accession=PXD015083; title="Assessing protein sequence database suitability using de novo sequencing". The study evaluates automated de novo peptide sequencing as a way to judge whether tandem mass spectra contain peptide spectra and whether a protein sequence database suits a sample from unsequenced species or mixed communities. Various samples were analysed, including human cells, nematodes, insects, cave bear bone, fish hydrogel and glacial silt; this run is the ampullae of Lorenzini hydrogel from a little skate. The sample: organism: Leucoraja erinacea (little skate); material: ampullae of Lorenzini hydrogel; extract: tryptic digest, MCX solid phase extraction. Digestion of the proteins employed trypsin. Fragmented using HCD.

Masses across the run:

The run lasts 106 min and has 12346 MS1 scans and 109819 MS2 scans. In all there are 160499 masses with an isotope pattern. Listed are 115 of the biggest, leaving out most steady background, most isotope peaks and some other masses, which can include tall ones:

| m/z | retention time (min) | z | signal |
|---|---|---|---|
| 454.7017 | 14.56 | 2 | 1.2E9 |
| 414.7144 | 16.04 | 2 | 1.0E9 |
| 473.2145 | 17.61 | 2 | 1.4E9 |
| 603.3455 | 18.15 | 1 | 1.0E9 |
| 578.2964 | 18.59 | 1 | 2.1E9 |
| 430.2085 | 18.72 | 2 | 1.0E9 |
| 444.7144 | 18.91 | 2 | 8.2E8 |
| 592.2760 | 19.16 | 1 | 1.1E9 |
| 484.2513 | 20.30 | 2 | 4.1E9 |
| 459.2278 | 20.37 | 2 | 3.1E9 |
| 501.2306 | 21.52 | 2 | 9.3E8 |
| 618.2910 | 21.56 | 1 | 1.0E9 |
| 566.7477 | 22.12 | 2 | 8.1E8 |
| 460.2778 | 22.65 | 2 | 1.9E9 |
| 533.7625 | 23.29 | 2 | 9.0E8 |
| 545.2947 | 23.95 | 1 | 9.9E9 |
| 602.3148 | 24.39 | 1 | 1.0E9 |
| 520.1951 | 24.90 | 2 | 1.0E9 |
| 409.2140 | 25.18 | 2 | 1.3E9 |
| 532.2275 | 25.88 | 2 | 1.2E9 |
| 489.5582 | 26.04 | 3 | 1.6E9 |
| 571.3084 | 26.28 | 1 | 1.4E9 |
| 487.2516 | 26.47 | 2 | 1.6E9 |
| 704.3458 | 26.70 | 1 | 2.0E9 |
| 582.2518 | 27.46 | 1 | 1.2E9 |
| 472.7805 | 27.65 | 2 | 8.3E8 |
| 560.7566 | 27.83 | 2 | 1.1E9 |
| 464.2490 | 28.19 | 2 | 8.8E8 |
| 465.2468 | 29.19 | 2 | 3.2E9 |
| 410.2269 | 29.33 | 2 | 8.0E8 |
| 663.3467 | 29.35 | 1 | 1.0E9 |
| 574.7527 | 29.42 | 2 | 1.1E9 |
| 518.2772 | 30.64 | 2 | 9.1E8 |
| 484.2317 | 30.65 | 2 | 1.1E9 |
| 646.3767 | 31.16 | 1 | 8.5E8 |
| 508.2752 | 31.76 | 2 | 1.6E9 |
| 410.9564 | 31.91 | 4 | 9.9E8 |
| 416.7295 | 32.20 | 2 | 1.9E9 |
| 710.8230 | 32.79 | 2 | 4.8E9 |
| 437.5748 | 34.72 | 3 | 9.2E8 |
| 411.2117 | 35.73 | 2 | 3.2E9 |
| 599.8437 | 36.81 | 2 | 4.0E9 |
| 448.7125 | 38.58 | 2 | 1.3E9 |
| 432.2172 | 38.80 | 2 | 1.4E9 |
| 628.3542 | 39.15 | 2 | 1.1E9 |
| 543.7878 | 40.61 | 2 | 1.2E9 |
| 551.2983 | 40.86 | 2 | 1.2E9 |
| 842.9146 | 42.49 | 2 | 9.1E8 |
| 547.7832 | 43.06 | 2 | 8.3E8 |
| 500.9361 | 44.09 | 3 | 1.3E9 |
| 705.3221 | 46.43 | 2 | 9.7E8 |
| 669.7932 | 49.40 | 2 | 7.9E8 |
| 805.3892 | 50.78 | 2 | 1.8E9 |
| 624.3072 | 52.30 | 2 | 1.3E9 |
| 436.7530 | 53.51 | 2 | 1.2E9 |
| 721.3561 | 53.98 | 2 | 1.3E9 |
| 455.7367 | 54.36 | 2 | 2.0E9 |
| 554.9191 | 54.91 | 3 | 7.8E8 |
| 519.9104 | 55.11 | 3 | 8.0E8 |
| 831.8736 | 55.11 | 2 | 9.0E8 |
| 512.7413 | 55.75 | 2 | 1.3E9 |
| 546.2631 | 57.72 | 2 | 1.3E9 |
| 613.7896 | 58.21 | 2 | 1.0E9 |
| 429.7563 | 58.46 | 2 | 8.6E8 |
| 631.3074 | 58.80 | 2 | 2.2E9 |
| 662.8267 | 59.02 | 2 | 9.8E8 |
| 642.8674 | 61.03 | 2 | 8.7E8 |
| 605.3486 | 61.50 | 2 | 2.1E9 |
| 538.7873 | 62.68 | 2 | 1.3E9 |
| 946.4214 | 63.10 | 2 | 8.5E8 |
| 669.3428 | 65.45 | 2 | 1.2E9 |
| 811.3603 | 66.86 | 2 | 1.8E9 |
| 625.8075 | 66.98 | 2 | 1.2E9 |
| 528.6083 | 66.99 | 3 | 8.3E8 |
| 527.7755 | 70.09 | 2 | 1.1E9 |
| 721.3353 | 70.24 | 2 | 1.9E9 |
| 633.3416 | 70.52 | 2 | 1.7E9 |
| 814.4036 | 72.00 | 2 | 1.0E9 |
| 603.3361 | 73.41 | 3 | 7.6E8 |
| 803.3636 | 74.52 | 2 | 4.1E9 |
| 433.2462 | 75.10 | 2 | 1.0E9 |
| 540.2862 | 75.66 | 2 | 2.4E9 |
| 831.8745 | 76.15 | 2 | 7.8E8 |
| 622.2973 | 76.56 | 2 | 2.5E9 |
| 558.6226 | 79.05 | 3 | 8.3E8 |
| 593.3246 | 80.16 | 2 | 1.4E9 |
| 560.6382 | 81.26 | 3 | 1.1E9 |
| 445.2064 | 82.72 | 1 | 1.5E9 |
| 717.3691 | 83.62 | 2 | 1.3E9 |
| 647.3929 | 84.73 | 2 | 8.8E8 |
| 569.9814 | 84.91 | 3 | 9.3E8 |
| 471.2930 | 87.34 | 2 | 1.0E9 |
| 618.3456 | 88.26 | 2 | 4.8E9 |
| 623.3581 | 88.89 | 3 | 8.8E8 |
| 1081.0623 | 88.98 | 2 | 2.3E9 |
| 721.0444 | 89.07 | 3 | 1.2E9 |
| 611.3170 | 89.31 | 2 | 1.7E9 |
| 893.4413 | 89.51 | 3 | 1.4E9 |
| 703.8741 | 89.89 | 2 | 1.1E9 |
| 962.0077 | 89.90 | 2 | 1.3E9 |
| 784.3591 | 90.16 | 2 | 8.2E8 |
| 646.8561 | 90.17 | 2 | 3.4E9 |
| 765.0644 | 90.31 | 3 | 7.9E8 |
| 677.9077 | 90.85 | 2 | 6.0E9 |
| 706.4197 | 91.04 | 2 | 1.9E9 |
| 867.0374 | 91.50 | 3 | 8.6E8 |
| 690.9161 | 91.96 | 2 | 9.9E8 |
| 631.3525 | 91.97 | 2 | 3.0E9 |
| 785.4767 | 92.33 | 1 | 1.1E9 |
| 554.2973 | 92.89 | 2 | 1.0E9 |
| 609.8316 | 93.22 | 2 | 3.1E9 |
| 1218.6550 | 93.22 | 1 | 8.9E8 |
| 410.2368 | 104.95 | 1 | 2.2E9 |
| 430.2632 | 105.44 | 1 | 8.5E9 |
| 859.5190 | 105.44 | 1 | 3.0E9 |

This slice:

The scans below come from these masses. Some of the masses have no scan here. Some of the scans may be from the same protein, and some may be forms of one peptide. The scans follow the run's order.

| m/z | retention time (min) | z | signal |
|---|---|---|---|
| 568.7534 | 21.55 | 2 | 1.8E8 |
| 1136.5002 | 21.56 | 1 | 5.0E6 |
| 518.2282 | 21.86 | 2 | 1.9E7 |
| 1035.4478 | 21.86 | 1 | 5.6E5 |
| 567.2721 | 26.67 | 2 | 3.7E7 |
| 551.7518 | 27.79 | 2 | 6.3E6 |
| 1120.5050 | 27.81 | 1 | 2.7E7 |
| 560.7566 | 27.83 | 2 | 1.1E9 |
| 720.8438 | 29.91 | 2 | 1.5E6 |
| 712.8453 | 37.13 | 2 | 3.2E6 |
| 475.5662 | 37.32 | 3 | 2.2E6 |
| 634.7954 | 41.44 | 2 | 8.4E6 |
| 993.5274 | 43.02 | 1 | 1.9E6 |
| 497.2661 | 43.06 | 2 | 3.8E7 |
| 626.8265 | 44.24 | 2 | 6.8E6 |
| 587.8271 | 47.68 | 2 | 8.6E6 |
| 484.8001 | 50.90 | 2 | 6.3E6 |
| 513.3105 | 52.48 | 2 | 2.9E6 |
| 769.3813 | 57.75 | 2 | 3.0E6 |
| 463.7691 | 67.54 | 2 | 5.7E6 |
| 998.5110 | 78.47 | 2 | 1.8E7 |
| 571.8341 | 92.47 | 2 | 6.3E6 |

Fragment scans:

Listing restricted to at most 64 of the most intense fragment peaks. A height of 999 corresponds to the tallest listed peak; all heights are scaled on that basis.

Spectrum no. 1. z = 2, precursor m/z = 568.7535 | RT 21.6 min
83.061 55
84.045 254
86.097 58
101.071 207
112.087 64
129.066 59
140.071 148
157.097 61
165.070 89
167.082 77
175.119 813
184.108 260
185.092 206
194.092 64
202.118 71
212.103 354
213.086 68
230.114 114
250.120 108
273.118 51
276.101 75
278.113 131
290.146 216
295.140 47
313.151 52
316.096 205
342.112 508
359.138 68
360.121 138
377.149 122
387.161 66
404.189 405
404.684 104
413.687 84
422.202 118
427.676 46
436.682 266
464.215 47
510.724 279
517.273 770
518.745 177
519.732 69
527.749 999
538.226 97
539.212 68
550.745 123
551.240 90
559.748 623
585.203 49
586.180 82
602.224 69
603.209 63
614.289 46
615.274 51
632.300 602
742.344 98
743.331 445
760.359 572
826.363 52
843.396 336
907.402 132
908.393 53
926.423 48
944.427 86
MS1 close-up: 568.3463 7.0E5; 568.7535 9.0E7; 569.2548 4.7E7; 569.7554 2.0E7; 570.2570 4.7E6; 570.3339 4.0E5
Peak labels: 175.119 y1 +R, 290.146 y2 +D, 404.189 y3 +N, 517.273 y4 +L, 632.300 y5 +N(+0.98), 760.359 y6 +Q, 907.402 y7 +M(+15.99), 230.114 b2 +QT, 377.149 b3 +M(+15.99), 273.118 y2-NH3, 387.161 y3-NH3, 614.289 y5-H2O, 615.274 y5-NH3, 742.344 y6-H2O, 743.331 y6-NH3, 843.396 y7-CH4SO, 212.103 b2-H2O, 213.086 b2-NH3, 313.151 b3-CH4SO, 359.138 b3-H2O, 360.121 b3-NH3, 602.224 b5-H2O, 603.209 b5-NH3, 101.071 a1, 202.118 a2, 559.748 precursor-H2O++, 276.101 internal-M(+15.99)Q, 84.045 imm. Q-NH3, 86.097 imm. L/I, 112.087 imm. R-NH3
Best candidate: QTM(+15.99)QN(+0.98)LNDR (99%)

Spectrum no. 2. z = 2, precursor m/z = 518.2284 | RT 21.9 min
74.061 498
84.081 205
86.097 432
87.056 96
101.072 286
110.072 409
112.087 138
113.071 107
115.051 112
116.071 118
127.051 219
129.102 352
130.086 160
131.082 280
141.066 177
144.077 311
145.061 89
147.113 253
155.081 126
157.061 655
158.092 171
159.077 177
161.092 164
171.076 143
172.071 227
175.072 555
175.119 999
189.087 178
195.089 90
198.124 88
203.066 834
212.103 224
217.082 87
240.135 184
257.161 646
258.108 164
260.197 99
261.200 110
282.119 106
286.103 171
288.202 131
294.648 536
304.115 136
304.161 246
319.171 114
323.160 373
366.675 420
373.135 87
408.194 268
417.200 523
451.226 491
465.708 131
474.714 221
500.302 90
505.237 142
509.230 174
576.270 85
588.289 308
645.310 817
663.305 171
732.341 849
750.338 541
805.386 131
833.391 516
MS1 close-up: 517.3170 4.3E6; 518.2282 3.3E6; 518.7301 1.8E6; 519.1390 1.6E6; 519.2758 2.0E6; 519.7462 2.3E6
Peak labels: 175.119 y1 +R, 304.161 y2 +E, 451.226 y3 +F, 588.289 y4 +H, 294.648 y4++, 645.310 y5 +G, 323.160 y5++, 732.341 y6 +S, 366.675 y6++, 833.391 y7 +T, 417.200 y7++, 474.714 y8++ +D, 203.066 b2 +SD, 304.115 b3 +T, 158.092 y1-NH3, 408.194 y7-H2O++, 465.708 y8-H2O++, 286.103 b3-H2O, 373.135 b4-H2O, 175.072 a2, 127.051 internal-SG-H2O, 145.061 internal-SG, 161.092 internal-TS-CO, 171.076 internal-TS-H2O, 189.087 internal-TS, 195.089 internal-GH, 217.082 internal-DT, 282.119 internal-SGH, 74.061 imm. T, 110.072 imm. H, 112.087 imm. R-NH3
Best candidate: SDTSGHFER (99%)

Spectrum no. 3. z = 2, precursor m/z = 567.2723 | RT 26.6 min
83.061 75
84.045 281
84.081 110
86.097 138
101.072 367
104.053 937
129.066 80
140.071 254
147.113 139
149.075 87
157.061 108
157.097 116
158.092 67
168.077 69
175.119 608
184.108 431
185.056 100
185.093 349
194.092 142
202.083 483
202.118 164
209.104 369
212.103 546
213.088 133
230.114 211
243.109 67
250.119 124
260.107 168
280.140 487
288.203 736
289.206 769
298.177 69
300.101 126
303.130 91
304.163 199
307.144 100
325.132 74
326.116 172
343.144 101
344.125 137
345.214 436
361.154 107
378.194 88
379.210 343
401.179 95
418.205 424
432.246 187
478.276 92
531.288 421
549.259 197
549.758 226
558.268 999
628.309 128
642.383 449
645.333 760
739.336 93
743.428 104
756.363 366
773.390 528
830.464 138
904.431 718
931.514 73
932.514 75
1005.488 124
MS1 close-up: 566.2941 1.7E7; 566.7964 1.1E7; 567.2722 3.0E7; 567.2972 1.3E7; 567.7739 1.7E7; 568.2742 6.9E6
Peak labels: no assignments
Best candidate: unidentified

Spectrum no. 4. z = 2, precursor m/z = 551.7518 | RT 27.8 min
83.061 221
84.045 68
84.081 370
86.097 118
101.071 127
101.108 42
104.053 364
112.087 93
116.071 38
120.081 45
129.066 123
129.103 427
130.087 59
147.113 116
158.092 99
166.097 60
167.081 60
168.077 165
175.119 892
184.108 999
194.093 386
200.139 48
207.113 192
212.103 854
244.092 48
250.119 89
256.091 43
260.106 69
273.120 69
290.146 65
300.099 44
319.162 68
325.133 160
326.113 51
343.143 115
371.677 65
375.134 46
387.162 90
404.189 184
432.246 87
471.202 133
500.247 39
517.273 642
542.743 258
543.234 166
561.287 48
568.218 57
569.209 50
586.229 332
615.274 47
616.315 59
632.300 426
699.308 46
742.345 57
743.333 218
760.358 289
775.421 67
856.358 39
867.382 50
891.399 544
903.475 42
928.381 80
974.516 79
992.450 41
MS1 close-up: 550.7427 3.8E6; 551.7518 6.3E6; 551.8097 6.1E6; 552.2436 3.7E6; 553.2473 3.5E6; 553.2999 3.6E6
Relative to scan 1, this peptide measures about 34.00 Da lighter. The peaks in common include scan 1's y1, y2, y3 and y4.
Peak labels: 175.119 y1 +R, 290.146 y2 +D, 404.189 y3 +N, 517.273 y4 +L, 586.229 b5, 699.308 b6 +L, 928.381 b8 +ND, 158.092 y1-NH3, 273.120 y2-NH3, 387.162 y3-NH3, 500.247 y4-NH3, 742.345 y6-NH3, 371.677 y6-NH3++, 568.218 b5-H2O, 84.045 a1, 542.743 precursor-H2O++, 543.234 precursor-NH3++, 86.097 imm. L/I, 101.071 imm. Q, 104.053 imm. M, 112.087 imm. R-NH3
Best candidate: (-17.03)-QTMQNLNDR (95%)

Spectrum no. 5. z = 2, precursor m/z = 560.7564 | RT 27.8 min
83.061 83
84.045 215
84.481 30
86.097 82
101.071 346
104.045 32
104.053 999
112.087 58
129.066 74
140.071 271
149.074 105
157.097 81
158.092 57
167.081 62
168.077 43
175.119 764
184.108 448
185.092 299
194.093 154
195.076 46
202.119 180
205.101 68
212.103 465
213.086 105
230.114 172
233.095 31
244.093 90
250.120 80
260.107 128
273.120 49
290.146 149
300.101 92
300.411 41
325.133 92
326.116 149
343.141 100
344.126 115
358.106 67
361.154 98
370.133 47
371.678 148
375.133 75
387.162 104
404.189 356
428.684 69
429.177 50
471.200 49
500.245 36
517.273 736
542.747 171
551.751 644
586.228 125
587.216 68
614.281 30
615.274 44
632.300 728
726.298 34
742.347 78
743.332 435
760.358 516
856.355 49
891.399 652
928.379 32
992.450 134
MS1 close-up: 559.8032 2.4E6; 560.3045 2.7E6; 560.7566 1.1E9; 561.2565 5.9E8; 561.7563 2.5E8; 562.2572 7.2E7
Compared with scan 1, this peptide measures about 15.99 Da lighter. Recurring here: that scan's b2, y1, y2, y3, y4, y5 and y6. Shifted by that mass: that scan's b3 to 361.154, y7 to 891.399.
Peak labels: 175.119 y1 +R, 290.146 y2 +D, 404.189 y3 +N, 517.273 y4 +L, 632.300 y5 +N(+0.98), 760.358 y6 +Q, 891.399 y7 +M, 992.450 y8 +T, 230.114 b2 +QT, 361.154 b3 +M, 158.092 y1-NH3, 273.120 y2-NH3, 387.162 y3-NH3, 500.245 y4-NH3, 615.274 y5-NH3, 742.347 y6-H2O, 743.332 y6-NH3, 371.678 y6-H2O++, 212.103 b2-H2O, 213.086 b2-NH3, 343.141 b3-H2O, 344.126 b3-NH3, 471.200 b4-H2O, 586.228 b5-H2O, 587.216 b5-NH3, 928.379 b8-H2O, 101.071 a1, 202.119 a2, 551.751 precursor-H2O++, 205.101 internal-TM-CO, 233.095 internal-TM, 244.093 internal-QN(+0.98), 260.107 internal-MQ, 375.133 internal-MQN(+0.98), 84.045 imm. Q-NH3, 86.097 imm. L/I, 104.053 imm. M, 112.087 imm. R-NH3
Best candidate: QTMQN(+0.98)LNDR (99%)

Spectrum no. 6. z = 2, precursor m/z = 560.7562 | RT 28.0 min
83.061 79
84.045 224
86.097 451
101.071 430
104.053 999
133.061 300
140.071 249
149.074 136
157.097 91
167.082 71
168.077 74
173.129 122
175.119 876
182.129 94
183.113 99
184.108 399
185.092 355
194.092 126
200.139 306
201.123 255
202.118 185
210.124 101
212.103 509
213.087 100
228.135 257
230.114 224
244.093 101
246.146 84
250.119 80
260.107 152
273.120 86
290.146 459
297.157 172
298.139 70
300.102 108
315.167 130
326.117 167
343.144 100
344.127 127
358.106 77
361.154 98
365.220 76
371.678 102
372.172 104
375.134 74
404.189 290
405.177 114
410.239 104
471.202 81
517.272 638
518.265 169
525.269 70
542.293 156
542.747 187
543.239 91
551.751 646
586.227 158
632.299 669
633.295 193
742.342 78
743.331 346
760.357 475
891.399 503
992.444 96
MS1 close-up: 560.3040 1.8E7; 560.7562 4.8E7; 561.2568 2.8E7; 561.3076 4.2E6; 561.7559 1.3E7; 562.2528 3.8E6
Same precursor as scan 5 and at about the same time. Recurring here: scan 5's y1, y2, y3, y4, y5, y6, y7 and y8.
Peak labels: 175.119 y1 +R, 290.146 y2 +D, 404.189 y3 +N, 517.272 y4 +L, 632.299 y5 +N(+0.98), 760.357 y6 +Q, 891.399 y7 +M, 992.444 y8 +T, 230.114 b2 +QT, 361.154 b3 +M, 273.120 y2-NH3, 742.342 y6-H2O, 743.331 y6-NH3, 371.678 y6-H2O++, 372.172 y6-NH3++, 212.103 b2-H2O, 213.087 b2-NH3, 343.144 b3-H2O, 344.127 b3-NH3, 471.202 b4-H2O, 586.227 b5-H2O, 101.071 a1, 202.118 a2, 551.751 precursor-H2O++, 200.139 internal-LN-CO, 228.135 internal-LN, 244.093 internal-QN(+0.98), 260.107 internal-MQ, 375.134 internal-MQN(+0.98), 84.045 imm. Q-NH3, 86.097 imm. L/I, 104.053 imm. M
Best candidate: QTMQN(+0.98)LNDR (80%); or QTMQNLN(+0.98)DR (20%)

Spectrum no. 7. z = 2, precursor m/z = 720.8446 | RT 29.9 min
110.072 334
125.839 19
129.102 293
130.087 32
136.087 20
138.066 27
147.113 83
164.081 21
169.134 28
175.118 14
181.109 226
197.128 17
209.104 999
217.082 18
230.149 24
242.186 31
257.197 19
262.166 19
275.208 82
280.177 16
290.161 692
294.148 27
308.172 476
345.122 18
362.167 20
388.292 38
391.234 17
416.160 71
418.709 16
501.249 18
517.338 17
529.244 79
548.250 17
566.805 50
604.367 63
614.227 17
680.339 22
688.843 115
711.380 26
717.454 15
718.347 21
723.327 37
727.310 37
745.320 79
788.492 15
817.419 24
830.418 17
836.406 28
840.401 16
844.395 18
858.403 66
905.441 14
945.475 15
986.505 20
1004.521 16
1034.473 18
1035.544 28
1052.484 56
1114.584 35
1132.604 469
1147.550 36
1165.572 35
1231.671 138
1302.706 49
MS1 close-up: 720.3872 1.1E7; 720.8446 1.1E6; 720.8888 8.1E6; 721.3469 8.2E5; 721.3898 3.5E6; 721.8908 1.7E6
Peak labels: 147.113 y1 +K, 294.148 y2 +M(+15.99), 723.327 y6, 362.167 y6++, 548.250 b4, 718.347 b6 +AV, 817.419 b7 +V, 945.475 b8 +Q, 1147.550 b10 +SD, 129.102 y1-H2O, 130.087 y1-NH3, 230.149 y2-CH4SO, 688.843 precursor-CH4SO++
Best candidate: RFD(+14.02)DAVVQSDM(+15.99)K (15%); or RFDD(+14.02)AVVQSDM(+15.99)K (15%); or R(+14.02)FDDAVVQSDM(+15.99)K (5%); or something unlisted (65%)

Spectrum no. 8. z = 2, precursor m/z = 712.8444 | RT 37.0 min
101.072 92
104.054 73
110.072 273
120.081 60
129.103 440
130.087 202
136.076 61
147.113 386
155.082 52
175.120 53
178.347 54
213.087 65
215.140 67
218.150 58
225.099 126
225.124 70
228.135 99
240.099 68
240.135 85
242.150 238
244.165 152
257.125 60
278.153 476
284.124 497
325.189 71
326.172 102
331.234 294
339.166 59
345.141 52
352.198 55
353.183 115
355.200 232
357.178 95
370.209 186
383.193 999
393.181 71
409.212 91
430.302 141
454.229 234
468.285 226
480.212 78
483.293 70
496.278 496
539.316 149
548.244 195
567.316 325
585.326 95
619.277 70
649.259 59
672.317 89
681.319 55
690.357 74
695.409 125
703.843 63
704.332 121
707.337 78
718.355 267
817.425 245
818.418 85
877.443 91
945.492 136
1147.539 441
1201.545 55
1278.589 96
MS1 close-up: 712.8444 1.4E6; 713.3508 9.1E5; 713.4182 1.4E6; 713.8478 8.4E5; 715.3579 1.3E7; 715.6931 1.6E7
Peak labels: 147.113 y1 +K, 278.153 y2 +M, 393.181 y3 +D, 480.212 y4 +S, 707.337 y6 +VQ, 877.443 y8 +AV, 548.244 b4, 619.277 b5 +A, 718.355 b6 +V, 817.425 b7 +V, 409.212 b7++, 945.492 b8 +Q, 1147.539 b10 +SD, 1278.589 b11 +M, 129.103 y1-H2O, 130.087 y1-NH3, 690.357 a6, 703.843 precursor-H2O++, 704.332 precursor-NH3++, 101.072 imm. Q, 104.054 imm. M, 120.081 imm. F
Best candidate: RFD(+14.02)DAVVQSDMK (35%); or RFDD(+14.02)AVVQSDMK (35%); or R(+14.02)FDDAVVQSDMK (15%)

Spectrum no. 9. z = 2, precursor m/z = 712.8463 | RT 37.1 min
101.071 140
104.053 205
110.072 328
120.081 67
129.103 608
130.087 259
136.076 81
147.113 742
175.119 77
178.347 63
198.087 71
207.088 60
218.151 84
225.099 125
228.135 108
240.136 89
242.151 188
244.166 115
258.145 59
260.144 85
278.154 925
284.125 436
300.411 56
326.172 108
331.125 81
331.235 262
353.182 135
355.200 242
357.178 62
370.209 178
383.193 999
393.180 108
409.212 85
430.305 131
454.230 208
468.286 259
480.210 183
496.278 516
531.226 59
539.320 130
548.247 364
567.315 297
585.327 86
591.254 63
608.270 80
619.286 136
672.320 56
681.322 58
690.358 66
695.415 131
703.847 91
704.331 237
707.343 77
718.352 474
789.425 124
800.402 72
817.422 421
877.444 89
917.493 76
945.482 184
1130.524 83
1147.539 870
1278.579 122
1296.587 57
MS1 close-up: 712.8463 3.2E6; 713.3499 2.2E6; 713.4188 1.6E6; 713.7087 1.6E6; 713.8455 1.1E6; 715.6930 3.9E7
Peak labels: no assignments
Best candidate: no reliable match

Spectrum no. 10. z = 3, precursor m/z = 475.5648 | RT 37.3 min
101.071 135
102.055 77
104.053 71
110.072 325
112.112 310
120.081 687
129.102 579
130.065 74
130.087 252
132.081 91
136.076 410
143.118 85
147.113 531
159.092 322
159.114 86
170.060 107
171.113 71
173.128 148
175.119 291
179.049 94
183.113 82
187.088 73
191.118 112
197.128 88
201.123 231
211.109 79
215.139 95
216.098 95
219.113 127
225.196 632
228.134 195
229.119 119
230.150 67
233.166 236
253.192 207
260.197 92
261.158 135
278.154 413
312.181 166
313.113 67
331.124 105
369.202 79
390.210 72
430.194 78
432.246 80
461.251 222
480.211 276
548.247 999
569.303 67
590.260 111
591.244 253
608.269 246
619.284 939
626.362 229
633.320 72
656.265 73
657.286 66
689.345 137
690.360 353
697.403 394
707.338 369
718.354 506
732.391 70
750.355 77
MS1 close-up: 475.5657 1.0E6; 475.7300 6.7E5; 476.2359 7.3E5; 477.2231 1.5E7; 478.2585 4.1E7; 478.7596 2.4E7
Peak labels: 147.113 y1 +K, 278.154 y2 +M, 480.211 y4 +SD, 608.269 y5 +Q, 707.338 y6 +V, 548.247 b4, 619.284 b5 +A, 718.354 b6 +V, 129.102 y1-H2O, 130.087 y1-NH3, 590.260 y5-H2O, 591.244 y5-NH3, 690.360 a6, 143.118 internal-AV-CO, 171.113 internal-AV, 216.098 internal-QS, 228.134 internal-VQ, 313.113 internal-QSD-H2O, 331.124 internal-QSD, 430.194 internal-VQSD, 101.071 imm. Q, 104.053 imm. M, 120.081 imm. F
Best candidate: RFD(+14.02)DAVVQSDMK (35%); or RFDD(+14.02)AVVQSDMK (35%); or R(+14.02)FDDAVVQSDMK (15%)

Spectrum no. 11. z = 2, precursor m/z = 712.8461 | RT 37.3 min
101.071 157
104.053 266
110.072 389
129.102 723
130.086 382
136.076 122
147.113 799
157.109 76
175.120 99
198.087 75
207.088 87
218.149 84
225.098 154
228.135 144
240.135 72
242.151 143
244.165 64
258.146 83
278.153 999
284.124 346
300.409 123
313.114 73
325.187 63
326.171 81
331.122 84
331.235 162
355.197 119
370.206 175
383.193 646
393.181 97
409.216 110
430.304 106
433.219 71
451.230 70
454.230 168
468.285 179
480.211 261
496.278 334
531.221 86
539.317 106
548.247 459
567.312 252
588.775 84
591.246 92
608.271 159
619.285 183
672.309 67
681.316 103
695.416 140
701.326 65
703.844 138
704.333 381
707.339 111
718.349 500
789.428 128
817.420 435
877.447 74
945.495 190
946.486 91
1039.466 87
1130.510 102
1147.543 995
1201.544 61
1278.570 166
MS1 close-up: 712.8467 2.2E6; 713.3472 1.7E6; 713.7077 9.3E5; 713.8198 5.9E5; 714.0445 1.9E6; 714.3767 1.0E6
Peak labels: no assignments
Best candidate: unassigned

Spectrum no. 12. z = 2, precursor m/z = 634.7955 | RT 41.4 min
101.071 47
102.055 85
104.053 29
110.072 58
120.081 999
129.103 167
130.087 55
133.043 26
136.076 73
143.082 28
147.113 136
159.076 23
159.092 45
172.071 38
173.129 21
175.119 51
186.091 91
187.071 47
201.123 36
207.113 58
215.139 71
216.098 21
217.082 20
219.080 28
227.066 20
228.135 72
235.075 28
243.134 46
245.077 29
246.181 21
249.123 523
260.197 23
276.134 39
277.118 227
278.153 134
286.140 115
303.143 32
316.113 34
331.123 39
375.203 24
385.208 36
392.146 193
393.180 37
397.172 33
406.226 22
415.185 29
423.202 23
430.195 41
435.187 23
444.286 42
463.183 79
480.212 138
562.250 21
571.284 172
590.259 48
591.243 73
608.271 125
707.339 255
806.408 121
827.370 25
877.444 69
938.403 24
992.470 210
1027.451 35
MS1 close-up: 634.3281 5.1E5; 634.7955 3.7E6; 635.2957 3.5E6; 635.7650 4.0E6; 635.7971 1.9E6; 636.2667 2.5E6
Peak labels: no assignments
Best candidate: none found

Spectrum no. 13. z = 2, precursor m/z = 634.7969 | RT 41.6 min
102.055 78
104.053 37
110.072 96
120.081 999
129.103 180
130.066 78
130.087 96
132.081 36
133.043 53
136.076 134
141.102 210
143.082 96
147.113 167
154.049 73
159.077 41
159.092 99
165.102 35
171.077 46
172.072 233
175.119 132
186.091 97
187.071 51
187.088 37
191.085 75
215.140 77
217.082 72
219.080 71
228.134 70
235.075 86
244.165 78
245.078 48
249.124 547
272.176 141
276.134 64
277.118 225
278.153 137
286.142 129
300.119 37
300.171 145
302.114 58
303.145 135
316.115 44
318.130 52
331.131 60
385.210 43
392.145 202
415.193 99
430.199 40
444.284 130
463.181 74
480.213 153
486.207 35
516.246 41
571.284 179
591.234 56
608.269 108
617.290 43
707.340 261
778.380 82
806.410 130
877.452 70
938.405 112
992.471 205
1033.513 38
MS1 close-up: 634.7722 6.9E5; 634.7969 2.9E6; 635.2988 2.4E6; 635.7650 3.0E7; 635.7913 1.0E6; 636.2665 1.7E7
Peak labels: no assignments
Best candidate: no confident match

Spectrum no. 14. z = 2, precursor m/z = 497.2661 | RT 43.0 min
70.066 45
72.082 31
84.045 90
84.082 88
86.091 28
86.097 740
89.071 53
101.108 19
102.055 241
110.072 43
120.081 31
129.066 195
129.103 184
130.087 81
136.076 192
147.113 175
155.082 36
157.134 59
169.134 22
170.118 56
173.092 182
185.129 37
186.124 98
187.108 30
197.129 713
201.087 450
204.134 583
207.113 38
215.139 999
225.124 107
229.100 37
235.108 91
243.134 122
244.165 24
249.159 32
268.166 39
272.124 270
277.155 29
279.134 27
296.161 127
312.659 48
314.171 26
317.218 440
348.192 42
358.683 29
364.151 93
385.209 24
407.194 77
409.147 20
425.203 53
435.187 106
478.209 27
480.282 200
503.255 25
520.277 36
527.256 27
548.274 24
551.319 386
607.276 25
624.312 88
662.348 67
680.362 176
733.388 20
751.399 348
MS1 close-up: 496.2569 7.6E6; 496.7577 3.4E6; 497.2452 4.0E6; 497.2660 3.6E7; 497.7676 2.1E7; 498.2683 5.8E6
Peak labels: 147.113 y1 +K, 204.134 y2 +G, 317.218 y3 +L, 480.282 y4 +Y, 551.319 y5 +A, 680.362 y6 +E, 751.399 y7 +A, 243.134 b2 +EI, 314.171 b3 +A, 129.103 y1-H2O, 130.087 y1-NH3, 186.124 y2-H2O, 187.108 y2-NH3, 662.348 y6-H2O, 733.388 y7-H2O, 225.124 b2-H2O, 296.161 b3-H2O, 425.203 b4-H2O, 102.055 a1, 215.139 a2, 157.134 internal-IA-CO, 173.092 internal-AE-CO, 185.129 internal-IA, 201.087 internal-AE, 207.113 internal-AY-CO, 235.108 internal-AY, 249.159 internal-YL-CO, 272.124 internal-AEA, 277.155 internal-YL, 348.192 internal-AYL, 364.151 internal-EAY, 385.209 internal-IAEA, 435.187 internal-AEAY, 84.045 imm. E-H2O, 84.082 imm. K-NH3, 86.097 imm. L/I, 101.108 imm. K, 136.076 imm. Y
Best candidate: EIAEAYLGK (99%)

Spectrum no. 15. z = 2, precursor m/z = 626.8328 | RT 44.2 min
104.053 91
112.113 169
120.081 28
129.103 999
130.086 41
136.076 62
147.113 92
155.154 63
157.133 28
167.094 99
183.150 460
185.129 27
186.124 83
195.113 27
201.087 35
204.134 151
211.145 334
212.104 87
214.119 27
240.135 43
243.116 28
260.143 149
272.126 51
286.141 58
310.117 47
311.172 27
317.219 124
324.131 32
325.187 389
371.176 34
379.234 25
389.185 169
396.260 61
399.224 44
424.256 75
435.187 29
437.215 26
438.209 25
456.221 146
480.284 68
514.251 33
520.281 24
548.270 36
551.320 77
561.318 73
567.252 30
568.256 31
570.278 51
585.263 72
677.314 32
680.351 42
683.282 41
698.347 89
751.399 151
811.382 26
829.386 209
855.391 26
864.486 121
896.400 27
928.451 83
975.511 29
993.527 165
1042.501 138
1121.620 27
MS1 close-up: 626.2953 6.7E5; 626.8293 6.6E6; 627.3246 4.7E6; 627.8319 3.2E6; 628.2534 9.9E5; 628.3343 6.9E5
Against scan 14, the neutral mass is about 259.13 Da heavier. The peaks in common include that scan's y1, y2, y3, y4, y5 and y7.
Peak labels: 147.113 y1 +K, 204.134 y2 +G, 317.219 y3 +L, 480.284 y4 +Y, 551.320 y5 +A, 751.399 y7 +AE, 864.486 y8 +I, 993.527 y9 +E, 1121.620 y10 +K, 561.318 y10++, 260.143 b2 +MK, 389.185 b3 +E, 129.103 y1-H2O, 130.086 y1-NH3, 186.124 y2-H2O, 975.511 y9-H2O, 243.116 b2-NH3, 371.176 b3-H2O, 272.126 internal-AEA, 435.187 internal-AEAY, 104.053 imm. M, 136.076 imm. Y
Best candidate: MKEIAEAYLGK (99%)

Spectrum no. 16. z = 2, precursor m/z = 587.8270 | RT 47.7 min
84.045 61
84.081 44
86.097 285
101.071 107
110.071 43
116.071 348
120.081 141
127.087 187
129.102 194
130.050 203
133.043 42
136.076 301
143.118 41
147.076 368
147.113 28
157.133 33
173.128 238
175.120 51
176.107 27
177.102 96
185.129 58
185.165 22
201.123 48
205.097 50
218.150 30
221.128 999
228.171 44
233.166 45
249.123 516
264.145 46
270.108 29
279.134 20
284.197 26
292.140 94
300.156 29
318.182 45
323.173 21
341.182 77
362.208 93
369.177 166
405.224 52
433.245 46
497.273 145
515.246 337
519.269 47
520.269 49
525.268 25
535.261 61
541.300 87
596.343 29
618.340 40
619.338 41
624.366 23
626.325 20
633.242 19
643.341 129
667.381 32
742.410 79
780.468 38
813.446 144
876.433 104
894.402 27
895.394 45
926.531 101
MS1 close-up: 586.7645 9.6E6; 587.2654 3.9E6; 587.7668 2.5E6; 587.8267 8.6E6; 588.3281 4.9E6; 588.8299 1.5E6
Peak labels: 147.076 y1 +Q, 515.246 y5, 643.341 y6 +K, 742.410 y7 +V, 813.446 y8 +A, 926.531 y9 +L, 249.123 b2 +TF, 362.208 b3 +L, 433.245 b4 +A, 130.050 y1-NH3, 221.128 a2, 157.133 internal-LA-CO, 185.129 internal-LA, 228.171 internal-VK, 270.108 internal-PDG, 284.197 internal-LAV, 341.182 internal-KPD, 369.177 internal-PDGV, 84.045 imm. Q-NH3, 84.081 imm. K-NH3, 86.097 imm. L/I, 101.071 imm. Q, 120.081 imm. F
Best candidate: TFLAVKPDGVQ (99%)

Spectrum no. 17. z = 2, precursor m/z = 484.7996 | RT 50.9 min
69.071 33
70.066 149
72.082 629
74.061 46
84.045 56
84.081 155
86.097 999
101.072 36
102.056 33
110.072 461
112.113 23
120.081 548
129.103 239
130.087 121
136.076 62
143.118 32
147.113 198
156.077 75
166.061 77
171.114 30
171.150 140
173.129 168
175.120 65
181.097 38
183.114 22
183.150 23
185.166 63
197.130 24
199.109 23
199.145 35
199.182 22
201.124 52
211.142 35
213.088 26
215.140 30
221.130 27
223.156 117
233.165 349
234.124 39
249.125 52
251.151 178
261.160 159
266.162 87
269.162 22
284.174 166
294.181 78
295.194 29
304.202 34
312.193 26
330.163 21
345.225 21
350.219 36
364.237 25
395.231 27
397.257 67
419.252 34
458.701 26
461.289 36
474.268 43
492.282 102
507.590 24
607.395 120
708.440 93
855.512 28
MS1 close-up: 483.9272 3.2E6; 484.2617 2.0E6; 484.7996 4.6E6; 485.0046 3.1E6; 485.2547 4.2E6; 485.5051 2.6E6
Peak labels: 147.113 y1 +K, 284.174 y2 +H, 397.257 y3 +L, 607.395 y5 +PL, 304.202 y5++, 708.440 y6 +T, 855.512 y7 +F, 261.160 b2 +IF, 129.103 y1-H2O, 130.087 y1-NH3, 266.162 y2-H2O, 419.252 y7-H2O++, 233.165 a2, 171.114 internal-TP-CO, 181.097 internal-TP-H2O, 199.109 internal-TP, 221.130 internal-FT-CO, 223.156 internal-LH-CO, 249.125 internal-FT, 251.151 internal-LH, 294.181 internal-TPL-H2O, 312.193 internal-TPL, 364.237 internal-LLH, 461.289 internal-PLLH, 70.066 imm. P, 74.061 imm. T, 84.081 imm. K-NH3, 86.097 imm. L/I, 110.072 imm. H, 120.081 imm. F
Best candidate: IFTPLLHK (85%); or something unlisted (15%)

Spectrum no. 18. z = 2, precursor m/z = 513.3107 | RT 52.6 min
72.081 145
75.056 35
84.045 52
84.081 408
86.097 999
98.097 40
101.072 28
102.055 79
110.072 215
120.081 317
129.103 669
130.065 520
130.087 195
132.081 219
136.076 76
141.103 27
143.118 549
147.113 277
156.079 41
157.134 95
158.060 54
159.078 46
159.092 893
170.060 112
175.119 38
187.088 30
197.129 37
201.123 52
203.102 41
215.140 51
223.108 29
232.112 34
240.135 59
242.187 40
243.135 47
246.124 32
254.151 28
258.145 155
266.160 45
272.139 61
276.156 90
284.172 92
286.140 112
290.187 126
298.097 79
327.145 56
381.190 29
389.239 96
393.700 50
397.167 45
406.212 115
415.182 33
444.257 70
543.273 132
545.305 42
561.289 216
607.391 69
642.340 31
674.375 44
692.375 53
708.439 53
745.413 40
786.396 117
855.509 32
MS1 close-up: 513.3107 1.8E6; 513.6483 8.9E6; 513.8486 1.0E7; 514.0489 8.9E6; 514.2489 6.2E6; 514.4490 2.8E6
Compared with scan 17, the neutral mass is about 57.02 Da heavier. Shared peaks include that scan's y1, y2, y5, y6 and y7.
Peak labels: 147.113 y1 +K, 284.172 y2 +H, 607.391 y5 +PLL, 708.439 y6 +T, 855.509 y7 +F, 129.103 y1-H2O, 130.087 y1-NH3, 266.160 y2-H2O, 143.118 a1, 290.187 a2, 84.081 imm. K-NH3, 86.097 imm. L/I, 110.072 imm. H, 120.081 imm. F
Best candidate: (+57.02)-IFTPLLHK (75%); or something unlisted (25%)

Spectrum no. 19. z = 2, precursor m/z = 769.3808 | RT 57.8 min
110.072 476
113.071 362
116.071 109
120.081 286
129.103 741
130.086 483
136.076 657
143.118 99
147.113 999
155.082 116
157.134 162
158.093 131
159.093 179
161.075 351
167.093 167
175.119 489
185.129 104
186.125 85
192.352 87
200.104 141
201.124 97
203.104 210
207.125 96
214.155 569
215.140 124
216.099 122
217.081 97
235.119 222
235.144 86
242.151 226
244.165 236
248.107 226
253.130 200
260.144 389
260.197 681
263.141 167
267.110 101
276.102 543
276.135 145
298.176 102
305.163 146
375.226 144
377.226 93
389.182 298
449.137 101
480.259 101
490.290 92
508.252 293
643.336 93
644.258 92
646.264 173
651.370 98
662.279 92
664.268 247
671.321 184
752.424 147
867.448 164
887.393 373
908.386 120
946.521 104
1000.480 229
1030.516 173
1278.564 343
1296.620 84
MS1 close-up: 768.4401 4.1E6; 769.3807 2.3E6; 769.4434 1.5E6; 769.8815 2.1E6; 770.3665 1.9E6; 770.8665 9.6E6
Peak labels: 147.113 y1 +K, 260.197 y2 +I, 375.226 y3 +D, 651.370 y5 +LY, 867.448 y7 +TD, 1030.516 y8 +Y, 1296.620 y10 +EH, 242.151 b2 +(+57.02)-AL, 508.252 b4 +EH, 671.321 b5 +Y, 887.393 b7 +TD, 1000.480 b8 +L, 1278.564 b10 +YD, 129.103 y1-H2O, 130.086 y1-NH3, 214.155 a2, 480.259 a4, 217.081 internal-TD, 267.110 internal-EH, 110.072 imm. H, 136.076 imm. Y
Best candidate: (+57.02)-ALEHYTDLYDIK (65%); or something unlisted (35%)

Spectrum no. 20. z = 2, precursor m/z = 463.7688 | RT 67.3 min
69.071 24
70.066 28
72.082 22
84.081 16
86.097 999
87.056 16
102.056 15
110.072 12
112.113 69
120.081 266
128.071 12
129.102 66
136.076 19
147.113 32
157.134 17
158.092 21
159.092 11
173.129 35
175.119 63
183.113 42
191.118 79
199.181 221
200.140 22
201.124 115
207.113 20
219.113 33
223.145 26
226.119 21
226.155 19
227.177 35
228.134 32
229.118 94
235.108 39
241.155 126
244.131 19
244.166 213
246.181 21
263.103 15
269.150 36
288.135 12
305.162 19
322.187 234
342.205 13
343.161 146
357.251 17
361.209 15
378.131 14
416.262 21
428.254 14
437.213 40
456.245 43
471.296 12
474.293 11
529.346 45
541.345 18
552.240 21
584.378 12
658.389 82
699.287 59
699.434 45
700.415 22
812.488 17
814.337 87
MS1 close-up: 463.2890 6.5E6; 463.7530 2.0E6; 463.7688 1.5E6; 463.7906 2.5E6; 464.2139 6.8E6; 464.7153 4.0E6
Peak labels: 147.113 y1 +K, 244.166 y2 +P, 471.296 y4 +LN, 584.378 y5 +I, 229.118 b2 +LD, 343.161 b3 +N, 456.245 b4 +I, 129.102 y1-H2O, 226.155 y2-H2O, 201.124 a2, 428.254 a4, 199.181 internal-IL-CO, 200.140 internal-NI-CO, 227.177 internal-IL, 228.134 internal-NI, 70.066 imm. P, 84.081 imm. K-NH3, 86.097 imm. L/I, 87.056 imm. N
Best candidate: LDNILNPK (45%); or something unlisted (55%)

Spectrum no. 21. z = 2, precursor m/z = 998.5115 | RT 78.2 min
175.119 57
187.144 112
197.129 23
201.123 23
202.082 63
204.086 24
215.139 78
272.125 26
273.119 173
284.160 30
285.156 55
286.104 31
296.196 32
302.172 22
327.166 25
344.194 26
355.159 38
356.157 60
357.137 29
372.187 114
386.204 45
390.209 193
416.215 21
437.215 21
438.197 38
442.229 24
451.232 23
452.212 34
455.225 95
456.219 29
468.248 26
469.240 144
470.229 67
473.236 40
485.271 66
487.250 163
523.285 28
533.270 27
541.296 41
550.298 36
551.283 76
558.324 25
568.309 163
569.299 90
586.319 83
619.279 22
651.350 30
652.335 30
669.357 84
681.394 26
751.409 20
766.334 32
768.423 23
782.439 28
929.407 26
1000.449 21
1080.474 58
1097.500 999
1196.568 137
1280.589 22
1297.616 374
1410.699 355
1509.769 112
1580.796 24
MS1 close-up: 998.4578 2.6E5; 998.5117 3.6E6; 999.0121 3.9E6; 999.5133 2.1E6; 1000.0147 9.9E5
Peak labels: no assignments
Best candidate: no confident match

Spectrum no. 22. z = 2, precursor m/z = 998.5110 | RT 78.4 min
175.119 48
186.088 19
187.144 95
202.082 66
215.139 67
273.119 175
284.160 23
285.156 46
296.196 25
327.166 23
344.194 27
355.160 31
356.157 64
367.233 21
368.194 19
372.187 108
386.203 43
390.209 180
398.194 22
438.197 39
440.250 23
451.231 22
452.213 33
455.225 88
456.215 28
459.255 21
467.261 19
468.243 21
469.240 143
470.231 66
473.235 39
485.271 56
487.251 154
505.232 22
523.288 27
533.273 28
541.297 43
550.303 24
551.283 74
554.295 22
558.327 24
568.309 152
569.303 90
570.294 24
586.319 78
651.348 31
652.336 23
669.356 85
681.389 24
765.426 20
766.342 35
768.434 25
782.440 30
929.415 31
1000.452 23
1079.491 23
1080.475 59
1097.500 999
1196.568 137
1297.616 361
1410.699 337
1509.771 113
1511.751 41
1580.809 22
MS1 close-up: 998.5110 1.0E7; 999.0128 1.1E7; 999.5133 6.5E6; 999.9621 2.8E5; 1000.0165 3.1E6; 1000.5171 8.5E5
Peak labels: no assignments
Best candidate: none found

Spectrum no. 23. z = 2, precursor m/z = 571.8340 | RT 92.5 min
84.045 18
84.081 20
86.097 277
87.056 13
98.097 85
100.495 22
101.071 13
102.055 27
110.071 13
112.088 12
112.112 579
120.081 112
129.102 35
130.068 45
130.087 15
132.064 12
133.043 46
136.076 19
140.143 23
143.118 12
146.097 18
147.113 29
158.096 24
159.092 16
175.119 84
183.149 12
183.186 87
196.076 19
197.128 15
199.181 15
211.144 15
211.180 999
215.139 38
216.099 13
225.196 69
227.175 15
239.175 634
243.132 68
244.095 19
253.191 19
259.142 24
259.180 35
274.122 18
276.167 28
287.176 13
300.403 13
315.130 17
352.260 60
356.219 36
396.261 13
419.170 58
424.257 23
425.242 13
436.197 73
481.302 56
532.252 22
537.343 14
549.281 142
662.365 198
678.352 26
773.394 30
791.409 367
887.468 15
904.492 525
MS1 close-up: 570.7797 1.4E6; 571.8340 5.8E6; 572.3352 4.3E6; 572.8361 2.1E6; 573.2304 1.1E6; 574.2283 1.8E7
Peak labels: 175.119 y1 +R, 276.167 y2 +T, 436.197 y3 +C(+57.02), 549.281 y4 +L, 662.365 y5 +I, 791.409 y6 +E, 904.492 y7 +I, 239.175 b2 +(+26.02)-VL, 352.260 b3 +I, 481.302 b4 +E, 259.142 y2-NH3, 419.170 y3-NH3, 532.252 y4-NH3, 773.394 y6-H2O, 887.468 y7-NH3, 98.097 a1, 211.180 a2, 199.181 internal-LI-CO, 215.139 internal-IE-CO, 227.175 internal-LI, 243.132 internal-IE, 274.122 internal-LC(+57.02), 356.219 internal-LIE, 84.045 imm. E-H2O, 86.097 imm. L/I, 102.055 imm. E, 112.088 imm. R-NH3, 133.043 imm. C(cam)
Best candidate: (+26.02)-VLIEILC(+57.02)TR (85%); or something unlisted (15%)

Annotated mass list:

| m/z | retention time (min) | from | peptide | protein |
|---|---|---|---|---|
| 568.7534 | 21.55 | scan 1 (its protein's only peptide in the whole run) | QTM(+15.99)QN(+0.98)LNDR | KRT24 of Homo sapiens (or a close relative), a contaminant (rests on one peptide) |
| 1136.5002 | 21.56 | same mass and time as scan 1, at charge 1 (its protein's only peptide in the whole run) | QTM(+15.99)QN(+0.98)LNDR | KRT24 of Homo sapiens (or a close relative), a contaminant (rests on one peptide) |
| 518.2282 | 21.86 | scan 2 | SDTSGHFER | ANXA7 |
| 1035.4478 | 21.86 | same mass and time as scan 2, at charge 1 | SDTSGHFER | ANXA7 |
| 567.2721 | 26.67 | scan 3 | unassigned | - |
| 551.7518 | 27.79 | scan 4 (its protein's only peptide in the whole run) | (-17.03)-QTMQNLNDR | KRT24 of Homo sapiens (or a close relative), a contaminant (rests on one peptide) |
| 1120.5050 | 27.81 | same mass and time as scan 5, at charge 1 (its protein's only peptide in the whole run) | QTMQN(+0.98)LNDR | KRT24 of Homo sapiens (or a close relative), a contaminant (rests on one peptide) |
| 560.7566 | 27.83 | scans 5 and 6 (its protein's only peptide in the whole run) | QTMQN(+0.98)LNDR | KRT24 of Homo sapiens (or a close relative), a contaminant (rests on one peptide) |
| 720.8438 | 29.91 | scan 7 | RFD(+14.02)DAVVQSDM(+15.99)K (only a guess) | HSPA8, if the peptide is right |
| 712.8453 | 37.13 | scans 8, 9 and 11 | RFD(+14.02)DAVVQSDMK (site uncertain) | HSPA8 |
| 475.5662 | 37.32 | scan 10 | RFD(+14.02)DAVVQSDMK (site uncertain) | HSPA8 |
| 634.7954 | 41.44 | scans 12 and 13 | unassigned | - |
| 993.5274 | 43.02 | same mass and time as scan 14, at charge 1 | EIAEAYLGK | HSPA8 |
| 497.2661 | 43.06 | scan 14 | EIAEAYLGK | HSPA8 |
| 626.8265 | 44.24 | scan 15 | MKEIAEAYLGK | HSPA8 |
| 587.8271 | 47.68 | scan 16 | TFLAVKPDGVQ | NME3 |
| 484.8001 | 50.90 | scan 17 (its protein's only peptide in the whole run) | IFTPLLHK | G6PD (rests on one peptide) |
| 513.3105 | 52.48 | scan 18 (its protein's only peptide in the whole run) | (+57.02)-IFTPLLHK (uncertain) | G6PD, if the peptide is right (rests on one peptide) |
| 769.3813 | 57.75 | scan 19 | (+57.02)-ALEHYTDLYDIK (uncertain) | CLTCL1, if the peptide is right |
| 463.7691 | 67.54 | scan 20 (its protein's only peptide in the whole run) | LDNILNPK (only a guess) | ERCC6L2, if the peptide is right (rests on one peptide) |
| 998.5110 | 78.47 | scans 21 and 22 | unassigned | - |
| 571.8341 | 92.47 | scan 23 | (+26.02)-VLIEILC(+57.02)TR | ANXA7 |

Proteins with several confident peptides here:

- Scans 2 and 23: 2 peptides of Annexin A7 (ANXA7, P20073, Homo sapiens). These scans cover residues 279-287 and 313-321 of its 488 residues.
- Scans 8, 10, 14 and 15: 3 peptides of Heat shock cognate 71 kDa protein (HSPA8, P11142, Homo sapiens). These scans cover residues 77-88 and 127-137 of its 646 residues. Scan 7 may belong here too.